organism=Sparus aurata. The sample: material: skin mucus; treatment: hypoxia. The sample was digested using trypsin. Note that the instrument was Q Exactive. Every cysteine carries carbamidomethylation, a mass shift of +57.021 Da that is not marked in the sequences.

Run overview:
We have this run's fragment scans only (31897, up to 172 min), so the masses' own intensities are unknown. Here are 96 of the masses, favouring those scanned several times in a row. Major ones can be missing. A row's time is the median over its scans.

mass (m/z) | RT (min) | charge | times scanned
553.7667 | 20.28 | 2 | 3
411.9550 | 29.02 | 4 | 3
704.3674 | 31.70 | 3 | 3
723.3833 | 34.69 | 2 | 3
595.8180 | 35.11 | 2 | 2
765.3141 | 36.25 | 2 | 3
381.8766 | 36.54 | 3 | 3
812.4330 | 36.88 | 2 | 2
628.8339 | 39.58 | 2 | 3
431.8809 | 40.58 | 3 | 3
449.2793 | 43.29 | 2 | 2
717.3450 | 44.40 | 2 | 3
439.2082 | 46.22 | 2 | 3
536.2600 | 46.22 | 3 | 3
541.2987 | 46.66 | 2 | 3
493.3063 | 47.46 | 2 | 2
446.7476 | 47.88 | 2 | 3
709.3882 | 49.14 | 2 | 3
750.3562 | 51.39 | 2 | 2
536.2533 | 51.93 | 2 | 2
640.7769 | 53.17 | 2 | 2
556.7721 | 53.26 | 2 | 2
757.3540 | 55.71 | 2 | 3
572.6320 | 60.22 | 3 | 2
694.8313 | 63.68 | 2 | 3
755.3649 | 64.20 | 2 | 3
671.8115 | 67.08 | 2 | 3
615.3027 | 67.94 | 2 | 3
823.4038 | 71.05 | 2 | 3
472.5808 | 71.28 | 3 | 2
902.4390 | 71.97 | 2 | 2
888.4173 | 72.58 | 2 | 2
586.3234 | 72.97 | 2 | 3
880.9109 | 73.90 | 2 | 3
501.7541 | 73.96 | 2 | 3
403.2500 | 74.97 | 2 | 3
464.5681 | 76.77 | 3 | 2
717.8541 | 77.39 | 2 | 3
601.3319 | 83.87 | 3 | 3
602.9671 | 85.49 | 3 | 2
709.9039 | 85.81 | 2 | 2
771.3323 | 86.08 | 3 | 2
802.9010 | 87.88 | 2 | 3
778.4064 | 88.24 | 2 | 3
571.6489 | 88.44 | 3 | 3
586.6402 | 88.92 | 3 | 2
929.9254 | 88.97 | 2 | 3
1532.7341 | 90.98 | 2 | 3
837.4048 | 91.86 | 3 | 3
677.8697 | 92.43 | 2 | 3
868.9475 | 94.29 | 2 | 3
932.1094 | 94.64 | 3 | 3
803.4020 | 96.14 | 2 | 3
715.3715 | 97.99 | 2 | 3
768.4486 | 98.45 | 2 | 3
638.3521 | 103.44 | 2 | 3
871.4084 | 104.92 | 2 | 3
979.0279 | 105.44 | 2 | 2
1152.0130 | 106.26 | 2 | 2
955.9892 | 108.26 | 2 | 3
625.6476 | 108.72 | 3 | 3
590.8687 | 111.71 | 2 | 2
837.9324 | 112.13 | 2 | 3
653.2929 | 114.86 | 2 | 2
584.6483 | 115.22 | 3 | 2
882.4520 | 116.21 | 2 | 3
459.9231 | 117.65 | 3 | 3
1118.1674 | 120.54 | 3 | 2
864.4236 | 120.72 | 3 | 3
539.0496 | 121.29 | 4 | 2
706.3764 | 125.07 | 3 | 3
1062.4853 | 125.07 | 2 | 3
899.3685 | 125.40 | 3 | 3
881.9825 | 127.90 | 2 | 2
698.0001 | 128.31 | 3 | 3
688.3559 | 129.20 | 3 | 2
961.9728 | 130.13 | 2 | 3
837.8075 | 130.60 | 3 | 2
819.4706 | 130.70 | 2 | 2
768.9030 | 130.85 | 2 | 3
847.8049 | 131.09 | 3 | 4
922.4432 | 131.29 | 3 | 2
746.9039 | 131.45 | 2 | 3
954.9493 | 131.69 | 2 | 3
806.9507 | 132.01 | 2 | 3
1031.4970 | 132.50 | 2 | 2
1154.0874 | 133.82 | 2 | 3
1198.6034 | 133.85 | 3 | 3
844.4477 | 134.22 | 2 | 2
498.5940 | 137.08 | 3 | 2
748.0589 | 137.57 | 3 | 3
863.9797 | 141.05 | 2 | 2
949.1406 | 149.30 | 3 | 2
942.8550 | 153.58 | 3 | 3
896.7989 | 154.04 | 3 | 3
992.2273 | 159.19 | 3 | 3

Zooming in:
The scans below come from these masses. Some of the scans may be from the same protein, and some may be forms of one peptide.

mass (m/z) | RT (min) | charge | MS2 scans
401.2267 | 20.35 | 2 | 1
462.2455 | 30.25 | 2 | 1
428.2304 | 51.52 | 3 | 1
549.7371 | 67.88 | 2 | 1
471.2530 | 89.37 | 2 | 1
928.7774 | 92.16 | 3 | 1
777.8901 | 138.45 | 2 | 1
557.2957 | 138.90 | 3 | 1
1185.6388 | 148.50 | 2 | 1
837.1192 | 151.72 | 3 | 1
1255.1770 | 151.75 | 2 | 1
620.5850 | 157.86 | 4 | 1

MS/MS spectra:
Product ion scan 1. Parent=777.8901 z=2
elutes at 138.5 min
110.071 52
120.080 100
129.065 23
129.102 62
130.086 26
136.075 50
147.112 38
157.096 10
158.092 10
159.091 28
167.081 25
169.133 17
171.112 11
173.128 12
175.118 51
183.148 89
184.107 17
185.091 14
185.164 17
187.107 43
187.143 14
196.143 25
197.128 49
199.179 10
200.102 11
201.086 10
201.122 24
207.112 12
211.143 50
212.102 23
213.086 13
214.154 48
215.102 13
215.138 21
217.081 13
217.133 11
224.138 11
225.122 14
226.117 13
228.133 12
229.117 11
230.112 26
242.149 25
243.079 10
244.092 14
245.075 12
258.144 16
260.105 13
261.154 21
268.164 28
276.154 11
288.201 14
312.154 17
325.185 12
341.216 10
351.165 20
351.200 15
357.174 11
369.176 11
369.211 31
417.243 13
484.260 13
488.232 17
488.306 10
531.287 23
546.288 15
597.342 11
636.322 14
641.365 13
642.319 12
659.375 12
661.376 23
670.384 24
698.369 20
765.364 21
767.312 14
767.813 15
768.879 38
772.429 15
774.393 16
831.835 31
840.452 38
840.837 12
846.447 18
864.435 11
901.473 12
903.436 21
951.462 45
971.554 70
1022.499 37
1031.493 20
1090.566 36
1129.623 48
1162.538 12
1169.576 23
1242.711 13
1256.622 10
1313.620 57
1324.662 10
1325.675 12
Fragment annotation: y1 +R at 175.118, y4 +QFW at 636.322, y5 +E at 765.364, y6 +V at 864.435, y7 +S at 951.462, y8 +A at 1022.499, y9 +F at 1169.576, y11 +GS at 1313.620, b2 +QI at 242.149, y1-NH3 at 158.092, b2-H2O at 224.138, b2-NH3 at 225.122, b4-NH3 at 369.176, a2 at 214.154, precursor-H2O++ at 768.879, internal IGS at 258.144, internal VEQ at 357.174, imm. F at 120.080, imm. W at 159.091
Best hit: QIGSFASVEQFWR
Probability correct: 99%
Protein: Eukaryotic translation initiation factor 4E type 2 (EIF4E2, A0A671WQD1)
Further peaks fit a co-eluting peptide: DVPLGTPLCIIVEK (2+), giving y1 at 147.112, b2 at 215.102, y2 at 276.154, b3 at 312.154, y4 at 488.306, y8 at 971.554, y10 at 1129.623, y11 at 1242.711

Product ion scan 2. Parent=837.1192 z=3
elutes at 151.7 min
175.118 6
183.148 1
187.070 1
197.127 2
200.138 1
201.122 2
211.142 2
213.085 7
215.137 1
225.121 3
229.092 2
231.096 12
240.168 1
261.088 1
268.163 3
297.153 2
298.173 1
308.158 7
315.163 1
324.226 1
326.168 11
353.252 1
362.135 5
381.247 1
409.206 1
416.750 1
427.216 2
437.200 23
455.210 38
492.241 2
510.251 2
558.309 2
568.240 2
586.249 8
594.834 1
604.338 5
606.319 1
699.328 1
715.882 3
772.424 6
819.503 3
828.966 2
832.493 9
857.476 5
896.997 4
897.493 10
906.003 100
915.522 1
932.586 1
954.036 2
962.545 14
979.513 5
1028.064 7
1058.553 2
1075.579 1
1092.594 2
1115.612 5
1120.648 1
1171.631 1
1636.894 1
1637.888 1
Fragment annotation: y1 +R at 175.118, y7 at 832.493, y7++ at 416.750, y10 +GAD at 1075.579, y11++ +L at 594.834, y13++ +NQ at 715.882, y14++ +L at 772.424, y15++ +I at 828.966, y16++ +G at 857.476, y17++ +P at 906.003, y18++ +L at 962.545, y19++ +M at 1028.064, y20++ +E at 1092.594, b2 +[Gln->pyro-Glu]-QL at 225.121, b3 +T at 326.168, b4 +E at 455.210, b5 +M at 586.249, b6 +L at 699.328, y10-NH3 at 1058.553, y11-NH3 at 1171.631, y17-H2O++ at 896.997, y17-NH3++ at 897.493, y18-NH3++ at 954.036, b3-H2O at 308.158, b4-H2O at 437.200, b5-H2O at 568.240, a2 at 197.127, a3 at 298.173, a4 at 427.216, internal LP-CO at 183.148, internal AD at 187.070, internal SL at 201.122, internal LP at 211.142, internal TE-H2O at 213.085, internal LT at 215.137, internal TE at 231.096, internal EM at 261.088, internal LPG at 268.163, internal TEM at 362.135, internal LPGI at 381.247
Best hit: [Gln->pyro-Glu]-QLTEMLPGILNQLGADSLTSLRR
Probability correct: 99%
Protein: Transcription factor BTF3 (BTF3, A0A671VZR6)

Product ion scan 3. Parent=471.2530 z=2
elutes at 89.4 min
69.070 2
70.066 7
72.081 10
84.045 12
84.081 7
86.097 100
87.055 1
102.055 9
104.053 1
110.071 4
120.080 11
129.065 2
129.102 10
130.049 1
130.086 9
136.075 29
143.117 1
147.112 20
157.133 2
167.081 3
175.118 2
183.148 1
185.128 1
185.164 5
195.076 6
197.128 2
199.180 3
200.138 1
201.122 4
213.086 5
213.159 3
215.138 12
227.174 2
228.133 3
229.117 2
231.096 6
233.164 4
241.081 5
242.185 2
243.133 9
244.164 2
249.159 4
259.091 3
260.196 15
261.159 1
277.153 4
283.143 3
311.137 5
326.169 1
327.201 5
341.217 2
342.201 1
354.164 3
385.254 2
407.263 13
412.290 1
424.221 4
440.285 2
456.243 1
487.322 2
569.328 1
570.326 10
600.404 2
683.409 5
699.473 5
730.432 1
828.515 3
Fragment annotation: y1 +K at 147.112, y2 +L at 260.196, y3 +F at 407.263, y4 +Y at 570.326, y5 +L at 683.409, b2 +EE at 259.091, y1-H2O at 129.102, y1-NH3 at 130.086, y2-H2O at 242.185, y4-NH3++ at 277.153, b2-H2O at 241.081, b3-H2O at 354.164, a1 at 102.055, a2 at 231.096, internal EL-CO at 215.138, internal FL-CO at 233.164, internal EL at 243.133, internal FL at 261.159, internal YF-CO at 283.143, internal YF at 311.137, internal LYF at 424.221, imm. E-H2O at 84.045, imm. K-NH3 at 84.081, imm. L/I at 86.097, imm. F at 120.080, imm. Y at 136.075
Best hit: EELYFLK
Probability correct: 99%
Protein: Si:ch211-243g18.2 (si:ch211-243g18.2, A0A671XZM5)

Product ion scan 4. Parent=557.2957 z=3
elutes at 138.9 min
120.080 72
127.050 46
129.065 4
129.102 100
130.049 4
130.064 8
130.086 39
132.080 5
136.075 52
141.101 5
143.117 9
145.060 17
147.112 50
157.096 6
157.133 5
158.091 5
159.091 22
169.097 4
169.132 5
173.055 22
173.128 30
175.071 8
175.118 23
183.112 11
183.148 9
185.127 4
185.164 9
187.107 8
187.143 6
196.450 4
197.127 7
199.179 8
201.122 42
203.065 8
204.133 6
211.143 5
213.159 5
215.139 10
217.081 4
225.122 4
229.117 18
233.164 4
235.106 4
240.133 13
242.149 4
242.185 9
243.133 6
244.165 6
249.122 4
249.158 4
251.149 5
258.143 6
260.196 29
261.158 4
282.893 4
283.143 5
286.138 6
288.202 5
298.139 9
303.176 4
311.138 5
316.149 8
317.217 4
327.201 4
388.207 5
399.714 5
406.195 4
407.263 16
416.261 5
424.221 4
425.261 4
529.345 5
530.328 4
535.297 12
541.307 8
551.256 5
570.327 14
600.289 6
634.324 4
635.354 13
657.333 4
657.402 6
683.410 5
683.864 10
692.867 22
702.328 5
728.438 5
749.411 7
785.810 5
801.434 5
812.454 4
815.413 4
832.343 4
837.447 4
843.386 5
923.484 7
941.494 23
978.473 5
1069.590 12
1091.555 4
Compared with scan 3, the neutral mass is about 728.37 Da heavier. Recurring here: scan 3's y1, y2, y3, y4 and y5.
Fragment annotation: y1 +K at 147.112, y2 +L at 260.196, y3 +F at 407.263, y3++ at 204.133, y4 +Y at 570.327, y5 +L at 683.410, y6 +E at 812.454, y7 +E at 941.494, y8 +K at 1069.590, y8++ at 535.297, y10++ +SL at 635.354, y11++ +D at 692.867, y12++ +L at 749.411, b2 +GD at 173.055, b3 +L at 286.138, y1-H2O at 129.102, y1-NH3 at 130.086, y2-H2O at 242.185, y7-H2O at 923.484, y11-H2O++ at 683.864, a2 at 145.060, a3 at 258.143, internal LDS-H2O at 298.139, internal LDS at 316.149, internal ELY at 406.195, internal LYF at 424.221, imm. F at 120.080, imm. Y at 136.075
Best hit: GDLDSLKEELYFLK
Probability correct: 99%
Protein: Si:ch211-243g18.2 (si:ch211-243g18.2, A0A671XZM5)

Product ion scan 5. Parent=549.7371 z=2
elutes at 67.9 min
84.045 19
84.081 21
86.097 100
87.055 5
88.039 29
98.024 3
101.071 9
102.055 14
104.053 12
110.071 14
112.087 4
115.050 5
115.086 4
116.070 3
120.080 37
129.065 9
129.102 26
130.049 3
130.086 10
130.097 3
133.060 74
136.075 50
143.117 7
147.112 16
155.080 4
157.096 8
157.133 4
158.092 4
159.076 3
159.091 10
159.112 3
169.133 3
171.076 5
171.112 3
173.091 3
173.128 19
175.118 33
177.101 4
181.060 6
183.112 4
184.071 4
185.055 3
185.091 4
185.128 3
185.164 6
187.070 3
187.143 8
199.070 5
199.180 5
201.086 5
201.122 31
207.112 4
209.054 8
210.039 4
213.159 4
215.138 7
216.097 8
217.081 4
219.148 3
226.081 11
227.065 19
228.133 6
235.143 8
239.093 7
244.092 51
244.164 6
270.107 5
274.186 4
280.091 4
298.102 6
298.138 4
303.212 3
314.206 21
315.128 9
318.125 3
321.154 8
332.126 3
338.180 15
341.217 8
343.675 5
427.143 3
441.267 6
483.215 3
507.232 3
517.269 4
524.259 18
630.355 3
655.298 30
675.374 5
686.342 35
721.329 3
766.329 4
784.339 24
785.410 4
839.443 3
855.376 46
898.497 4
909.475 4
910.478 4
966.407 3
Fragment annotation: y1 +R at 175.118, y2 +Y at 338.180, y3 +W at 524.259, y4 +M at 655.298, y5 +E at 784.339, y6 +A at 855.376, b2 +DQ at 244.092, b3 +A at 315.128, y1-NH3 at 158.092, y2-NH3 at 321.154, y3-NH3 at 507.232, y5-H2O at 766.329, y7-NH3 at 966.407, y7-H2O++ at 483.215, b2-H2O at 226.081, b2-NH3 at 227.065, b3-NH3 at 298.102, b4-NH3 at 427.143, a1 at 88.039, a2 at 216.097, internal AEM at 332.126, imm. E-H2O at 84.045, imm. Q at 101.071, imm. E at 102.055, imm. M at 104.053, imm. R-NH3 at 112.087, imm. Y at 136.075, imm. W at 159.091
Best hit: DQAEMWYR
Probability correct: 99%
Protein: Si:ch211-243g18.2 (si:ch211-243g18.2, A0A671XZM5)

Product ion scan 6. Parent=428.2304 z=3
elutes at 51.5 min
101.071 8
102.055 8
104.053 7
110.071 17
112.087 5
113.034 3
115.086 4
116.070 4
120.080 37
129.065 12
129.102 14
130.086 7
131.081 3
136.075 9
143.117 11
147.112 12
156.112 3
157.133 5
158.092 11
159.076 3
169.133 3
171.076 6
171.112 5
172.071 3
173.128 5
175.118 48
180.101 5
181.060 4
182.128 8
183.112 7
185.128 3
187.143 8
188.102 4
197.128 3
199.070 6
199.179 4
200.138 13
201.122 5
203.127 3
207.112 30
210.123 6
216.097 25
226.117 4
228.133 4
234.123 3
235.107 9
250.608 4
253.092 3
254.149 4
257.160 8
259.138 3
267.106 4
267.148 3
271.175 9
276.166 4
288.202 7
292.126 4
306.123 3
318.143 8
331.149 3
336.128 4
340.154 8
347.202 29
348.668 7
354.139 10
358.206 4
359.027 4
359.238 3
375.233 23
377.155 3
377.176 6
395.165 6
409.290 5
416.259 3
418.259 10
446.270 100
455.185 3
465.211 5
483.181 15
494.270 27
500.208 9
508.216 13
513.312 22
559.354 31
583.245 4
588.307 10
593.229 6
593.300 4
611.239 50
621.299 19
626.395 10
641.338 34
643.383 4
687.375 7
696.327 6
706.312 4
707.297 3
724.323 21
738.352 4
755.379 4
Fragment annotation: y1 +R at 175.118, y2 +L at 288.202, y3 +S at 375.233, y4 +A at 446.270, y5 +I at 559.354, b3 +TDH at 354.139, b4 +E at 483.181, b5 +Q at 611.239, b5++ at 306.123, b6 +I at 724.323, y1-NH3 at 158.092, y2-NH3 at 271.175, y3-NH3 at 358.206, b2-H2O at 199.070, b3-H2O at 336.128, b5-H2O at 593.229, b6-H2O at 706.312, b6-NH3 at 707.297, a4 at 455.185, a5 at 583.245, a6 at 696.327, internal HEQ-H2O at 377.155, internal HEQ at 395.165, imm. Q at 101.071, imm. E at 102.055, imm. H at 110.071, imm. R-NH3 at 112.087
Best hit: TDHEQIIASLR
Probability correct: 99%
Protein: Si:ch211-243g18.2 (si:ch211-243g18.2, A0A671XZM5)

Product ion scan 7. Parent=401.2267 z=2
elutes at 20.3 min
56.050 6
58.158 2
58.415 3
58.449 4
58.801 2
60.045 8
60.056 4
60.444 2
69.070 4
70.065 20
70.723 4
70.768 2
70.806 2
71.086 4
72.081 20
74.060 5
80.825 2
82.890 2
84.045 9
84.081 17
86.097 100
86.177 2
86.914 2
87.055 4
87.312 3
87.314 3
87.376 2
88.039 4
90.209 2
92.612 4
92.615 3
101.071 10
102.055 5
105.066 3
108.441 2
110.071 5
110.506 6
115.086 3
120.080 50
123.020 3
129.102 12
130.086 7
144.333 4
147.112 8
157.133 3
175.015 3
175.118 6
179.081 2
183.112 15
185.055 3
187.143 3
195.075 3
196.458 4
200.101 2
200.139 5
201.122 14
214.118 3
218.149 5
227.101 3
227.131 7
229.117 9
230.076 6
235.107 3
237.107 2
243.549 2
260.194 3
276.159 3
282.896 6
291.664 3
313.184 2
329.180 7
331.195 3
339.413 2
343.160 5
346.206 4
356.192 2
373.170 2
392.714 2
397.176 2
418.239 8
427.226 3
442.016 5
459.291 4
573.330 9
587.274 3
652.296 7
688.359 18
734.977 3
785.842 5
Fragment annotation: y1 +K at 147.112, y2 +A at 218.149, y3 +Q at 346.206, y4 +I at 459.291, y5 +N at 573.330, y6 +D at 688.359, b2 +LD at 229.117, b3 +N at 343.160, y1-H2O at 129.102, y1-NH3 at 130.086, y2-H2O at 200.139, y3-NH3 at 329.180, a2 at 201.122, precursor-NH3++ at 392.714, internal IQA at 313.184, internal NIQ at 356.192, internal NIQA at 427.226, imm. Q-NH3 at 84.045, imm. K-NH3 at 84.081, imm. L/I at 86.097, imm. N at 87.055, imm. D at 88.039, imm. Q at 101.071
Best hit: LDNIQAK
Probability correct: 95%
Protein: Glutathione S-transferase (GST3, M9P0A9)

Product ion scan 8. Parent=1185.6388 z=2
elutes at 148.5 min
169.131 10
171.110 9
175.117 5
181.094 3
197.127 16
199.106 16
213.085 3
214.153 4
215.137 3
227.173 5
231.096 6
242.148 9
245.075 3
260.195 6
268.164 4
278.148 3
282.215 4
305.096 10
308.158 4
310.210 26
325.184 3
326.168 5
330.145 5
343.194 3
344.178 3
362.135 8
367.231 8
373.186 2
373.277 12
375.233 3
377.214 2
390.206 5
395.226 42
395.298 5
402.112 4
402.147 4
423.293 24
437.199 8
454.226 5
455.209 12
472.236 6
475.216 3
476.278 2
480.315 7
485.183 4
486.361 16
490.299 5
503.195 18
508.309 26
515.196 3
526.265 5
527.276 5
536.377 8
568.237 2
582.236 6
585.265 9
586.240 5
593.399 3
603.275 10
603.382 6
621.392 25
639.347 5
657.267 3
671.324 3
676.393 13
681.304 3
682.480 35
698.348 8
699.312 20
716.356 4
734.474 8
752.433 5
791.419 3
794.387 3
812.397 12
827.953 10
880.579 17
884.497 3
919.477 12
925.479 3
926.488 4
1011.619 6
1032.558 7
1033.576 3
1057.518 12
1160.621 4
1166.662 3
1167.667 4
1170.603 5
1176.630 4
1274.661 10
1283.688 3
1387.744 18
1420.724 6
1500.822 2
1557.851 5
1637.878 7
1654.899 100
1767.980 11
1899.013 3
Fragment annotation: y1 +R at 175.117, y3 +SL at 375.233, y4 +T at 476.278, y6 +SL at 676.393, y7 +D at 791.419, y9 +GA at 919.477, y10 +L at 1032.558, y11 +Q at 1160.621, y12 +N at 1274.661, y13 +L at 1387.744, y14 +I at 1500.822, y15 +G at 1557.851, y16 +P at 1654.899, y16++ at 827.953, y17 +L at 1767.980, y17++ at 884.497, y18 +M at 1899.013, b2 +QL at 242.148, b3 +T at 343.194, b4 +E at 472.236, b5 +M at 603.275, b6 +L at 716.356, y16-NH3 at 1637.878, b3-H2O at 325.184, b3-NH3 at 326.168, b4-H2O at 454.226, b4-NH3 at 455.209, b5-H2O at 585.265, b6-H2O at 698.348, a2 at 214.153, precursor-H2O++ at 1176.630, internal LPG at 268.164, internal LTE at 344.178, internal TEM at 362.135, internal LTEM at 475.216
Best hit: QLTEMLPGILNQLGADSLTSLR
Probability correct: 99%
Protein: Transcription factor BTF3 (BTF3, A0A671VZR6)
Further peaks fit a co-eluting peptide: GEALTEEIELLLPENVIDGSAR (2+), giving y4 at 390.206, y10 at 1057.518, y11 at 1170.603, y12 at 1283.688

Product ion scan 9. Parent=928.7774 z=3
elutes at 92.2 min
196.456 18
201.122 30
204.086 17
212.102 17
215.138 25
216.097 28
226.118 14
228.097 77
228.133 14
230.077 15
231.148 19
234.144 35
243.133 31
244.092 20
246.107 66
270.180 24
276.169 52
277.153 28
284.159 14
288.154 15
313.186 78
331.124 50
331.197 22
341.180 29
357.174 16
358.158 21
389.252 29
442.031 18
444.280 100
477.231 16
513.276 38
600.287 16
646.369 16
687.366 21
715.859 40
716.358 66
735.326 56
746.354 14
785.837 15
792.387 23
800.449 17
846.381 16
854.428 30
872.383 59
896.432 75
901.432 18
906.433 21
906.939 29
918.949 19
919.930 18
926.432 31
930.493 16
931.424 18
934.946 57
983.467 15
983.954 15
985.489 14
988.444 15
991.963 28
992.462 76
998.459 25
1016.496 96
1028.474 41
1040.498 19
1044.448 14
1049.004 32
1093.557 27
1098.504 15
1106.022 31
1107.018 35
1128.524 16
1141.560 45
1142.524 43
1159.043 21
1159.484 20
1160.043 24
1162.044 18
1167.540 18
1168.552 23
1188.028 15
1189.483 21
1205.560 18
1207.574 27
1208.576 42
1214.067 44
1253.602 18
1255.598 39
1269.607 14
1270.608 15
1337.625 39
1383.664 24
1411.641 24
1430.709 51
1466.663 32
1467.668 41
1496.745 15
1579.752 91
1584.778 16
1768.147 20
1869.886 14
Fragment annotation: y4 at 477.231, y7 +GNS at 735.326, y8 +H at 872.383, y10 +GV at 1028.474, y11 +N at 1142.524, y12 +L at 1255.598, y13 +Q at 1383.664, y14 +L at 1496.745, y15++ +S at 792.387, y17++ +PM at 906.433, y18++ +G at 934.946, y19++ +N at 991.963, y21++ +DL at 1106.022, b3 +SAS at 246.107, y18-NH3++ at 926.432, y19-NH3++ at 983.467, b3-H2O at 228.097, b4-H2O at 341.180, b20-H2O++ at 1016.496, internal SIS at 288.154, internal SQD at 331.124, internal QDL at 357.174, y17++ iso1 at 906.939
Best hit: SASISQDLNGPMSLQLNGVHGNSTNDK
Probability correct: 99%
Protein: Si:ch211-243g18.2 (si:ch211-243g18.2, A0A671XZM5)
Further peaks fit a co-eluting peptide: FKLEEDYELNEPLSK (2+), giving y2 at 234.144, b2 at 276.169, b3 at 389.252, y4 at 444.280, y6 at 687.366, y7 at 800.449, y10 at 1207.574

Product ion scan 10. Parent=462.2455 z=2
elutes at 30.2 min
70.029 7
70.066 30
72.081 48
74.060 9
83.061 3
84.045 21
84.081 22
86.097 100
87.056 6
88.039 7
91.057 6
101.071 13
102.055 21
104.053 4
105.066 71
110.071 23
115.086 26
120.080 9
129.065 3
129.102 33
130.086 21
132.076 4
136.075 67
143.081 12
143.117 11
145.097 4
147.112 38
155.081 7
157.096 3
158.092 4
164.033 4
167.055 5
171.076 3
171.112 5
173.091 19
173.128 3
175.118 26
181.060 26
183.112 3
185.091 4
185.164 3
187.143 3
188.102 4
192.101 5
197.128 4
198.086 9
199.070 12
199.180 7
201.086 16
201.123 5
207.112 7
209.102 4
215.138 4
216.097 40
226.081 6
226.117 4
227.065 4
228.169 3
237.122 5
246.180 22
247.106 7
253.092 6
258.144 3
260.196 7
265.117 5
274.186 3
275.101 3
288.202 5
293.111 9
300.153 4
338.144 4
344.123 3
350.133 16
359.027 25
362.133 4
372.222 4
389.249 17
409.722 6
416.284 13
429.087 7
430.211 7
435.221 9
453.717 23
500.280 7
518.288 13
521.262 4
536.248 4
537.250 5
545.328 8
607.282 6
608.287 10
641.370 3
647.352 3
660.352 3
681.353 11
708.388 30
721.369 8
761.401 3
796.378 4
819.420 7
Fragment annotation: y1 +K at 147.112, y2 +V at 246.180, y4 +GI at 416.284, y5 +E at 545.328, y6 +Y at 708.388, b2 +SQ at 216.097, y1-H2O at 129.102, y1-NH3 at 130.086, y2-H2O at 228.169, y7-NH3 at 819.420, y7-H2O++ at 409.722, b2-H2O at 198.086, b2-NH3 at 199.070, b3-NH3 at 362.133, a2 at 188.102, internal EGI at 300.153, internal YEG at 350.133, imm. V at 72.081, imm. E-H2O at 84.045, imm. K-NH3 at 84.081, imm. L/I at 86.097, imm. Q at 101.071, imm. E at 102.055, imm. Y at 136.075
Best hit: SQYEGIVK
Probability correct: 99%
Protein: Si:ch211-243g18.2 (si:ch211-243g18.2, A0A671XZM5)

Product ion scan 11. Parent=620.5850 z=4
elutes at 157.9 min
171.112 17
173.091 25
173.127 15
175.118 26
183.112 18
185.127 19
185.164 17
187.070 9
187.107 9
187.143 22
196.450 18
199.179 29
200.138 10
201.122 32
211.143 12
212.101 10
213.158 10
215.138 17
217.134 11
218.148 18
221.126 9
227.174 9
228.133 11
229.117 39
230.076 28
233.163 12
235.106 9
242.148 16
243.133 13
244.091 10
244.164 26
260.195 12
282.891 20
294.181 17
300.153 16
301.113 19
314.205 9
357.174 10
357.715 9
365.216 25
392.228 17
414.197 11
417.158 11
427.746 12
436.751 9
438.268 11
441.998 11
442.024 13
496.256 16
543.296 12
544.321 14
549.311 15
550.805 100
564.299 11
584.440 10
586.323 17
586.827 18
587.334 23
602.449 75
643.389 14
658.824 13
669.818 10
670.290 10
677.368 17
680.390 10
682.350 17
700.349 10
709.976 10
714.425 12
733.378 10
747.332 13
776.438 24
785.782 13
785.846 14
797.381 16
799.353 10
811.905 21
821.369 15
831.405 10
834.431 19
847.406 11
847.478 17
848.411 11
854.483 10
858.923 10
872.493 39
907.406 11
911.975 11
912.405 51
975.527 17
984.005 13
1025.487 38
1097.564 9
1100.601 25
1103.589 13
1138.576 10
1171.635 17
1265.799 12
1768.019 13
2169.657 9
Fragment annotation: y2 +AK at 218.148, y3++ +F at 183.112, y4 +M at 496.256, y6 +SV at 682.350, y7 +D at 797.381, y8 +D at 912.405, y9 +L at 1025.487, y10 +L at 1138.576, b2 +GL at 171.112, b4 +PP at 365.216, b7 +VHI at 714.425, b7++ at 357.715, y2-H2O at 200.138, y2-NH3 at 201.122
Best hit: GLPPVHIVASALDALLDDSVMFAK
Probability correct: 90%
Protein: Hormone-sensitive lipase (lipea, A0A671Z2W6)

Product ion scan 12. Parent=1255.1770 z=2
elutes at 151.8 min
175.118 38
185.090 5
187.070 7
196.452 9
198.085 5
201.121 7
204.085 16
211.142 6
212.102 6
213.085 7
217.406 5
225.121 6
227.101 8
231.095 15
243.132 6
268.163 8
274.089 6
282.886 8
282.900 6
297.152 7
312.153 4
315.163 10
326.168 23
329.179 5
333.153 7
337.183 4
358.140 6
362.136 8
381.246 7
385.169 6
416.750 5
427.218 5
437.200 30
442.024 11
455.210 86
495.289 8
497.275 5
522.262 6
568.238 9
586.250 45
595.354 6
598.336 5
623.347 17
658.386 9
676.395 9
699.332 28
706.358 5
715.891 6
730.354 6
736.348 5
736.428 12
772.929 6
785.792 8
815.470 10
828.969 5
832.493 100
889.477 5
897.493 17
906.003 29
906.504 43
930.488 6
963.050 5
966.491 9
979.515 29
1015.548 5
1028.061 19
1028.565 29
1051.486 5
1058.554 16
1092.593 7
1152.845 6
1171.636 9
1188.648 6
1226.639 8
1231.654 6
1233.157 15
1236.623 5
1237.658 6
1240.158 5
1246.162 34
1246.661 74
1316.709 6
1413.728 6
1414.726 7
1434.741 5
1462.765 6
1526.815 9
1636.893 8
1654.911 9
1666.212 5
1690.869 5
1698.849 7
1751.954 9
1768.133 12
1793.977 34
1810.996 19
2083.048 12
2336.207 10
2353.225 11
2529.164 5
The same neutral mass as scan 2, in a different charge state and at about the same time. Shared peaks include scan 2's b6, y1, y7, y13++, y15++, y17++, y19++ and y20++.
Fragment annotation: y1 +R at 175.118, y7 at 832.493, y11 at 1188.648, y12 +Q at 1316.709, y13++ +N at 715.891, y15++ +IL at 828.969, y17 +PG at 1810.996, y17++ at 906.003, y19++ +ML at 1028.061, y20++ +E at 1092.593, b2 +[Gln->pyro-Glu]-QL at 225.121, b3 +T at 326.168, b4 +E at 455.210, b5 +M at 586.250, b6 +L at 699.332, b9 +PGI at 966.491, b13 at 1434.741, y7-NH3 at 815.470, y8-NH3 at 930.488, y10-NH3 at 1058.554, y11-NH3 at 1171.636, y13-NH3 at 1413.728, y14-NH3 at 1526.815, y17-NH3 at 1793.977, y17-NH3++ at 897.493, b4-H2O at 437.200, b5-H2O at 568.238, a4 at 427.218, precursor-H2O++ at 1246.162, precursor-NH3++ at 1246.661, internal AD at 187.070, internal SL at 201.121, internal LP at 211.142, internal TE-H2O at 213.085, internal TE at 231.095, internal LPG at 268.163, internal TEM at 362.136, internal LPGI at 381.246, internal PGILN at 495.289, internal PGILNQ at 623.347, y17++ iso1 at 906.504, y19++ iso1 at 1028.565, y13-NH3 iso1 at 1414.726
Best hit: [Gln->pyro-Glu]-QLTEMLPGILNQLGADSLTSLRR
Probability correct: 99%
Protein: Transcription factor BTF3 (BTF3, A0A671VZR6)

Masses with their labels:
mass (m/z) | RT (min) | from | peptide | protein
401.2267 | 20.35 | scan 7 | LDNIQAK | GST3
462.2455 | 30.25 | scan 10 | SQYEGIVK | si:ch211-243g18.2
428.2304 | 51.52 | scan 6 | TDHEQIIASLR | si:ch211-243g18.2
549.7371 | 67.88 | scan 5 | DQAEMWYR | si:ch211-243g18.2
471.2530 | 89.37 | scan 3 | EELYFLK | si:ch211-243g18.2
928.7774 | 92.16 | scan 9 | SASISQDLNGPMSLQLNGVHGNSTNDK | si:ch211-243g18.2
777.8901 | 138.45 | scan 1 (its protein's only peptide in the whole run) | QIGSFASVEQFWR | EIF4E2 (rests on one peptide)
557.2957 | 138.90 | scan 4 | GDLDSLKEELYFLK | si:ch211-243g18.2
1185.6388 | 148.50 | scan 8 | QLTEMLPGILNQLGADSLTSLR | BTF3
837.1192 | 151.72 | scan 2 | [Gln->pyro-Glu]-QLTEMLPGILNQLGADSLTSLRR | BTF3
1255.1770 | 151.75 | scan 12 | [Gln->pyro-Glu]-QLTEMLPGILNQLGADSLTSLRR | BTF3
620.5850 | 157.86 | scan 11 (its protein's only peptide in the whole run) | GLPPVHIVASALDALLDDSVMFAK | lipea (rests on one peptide)

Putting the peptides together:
- Scans 2, 8 and 12: 2 peptides of Transcription factor BTF3 (BTF3, A0A671VZR6). These scans cover residues 141-163 of its 205 residues.
- Scans 3, 4, 5, 6, 9 and 10: 6 peptides of Si:ch211-243g18.2 (si:ch211-243g18.2, A0A671XZM5). These scans cover residues 46-72, 181-205, 246-253 and 257-264 of its 429 residues.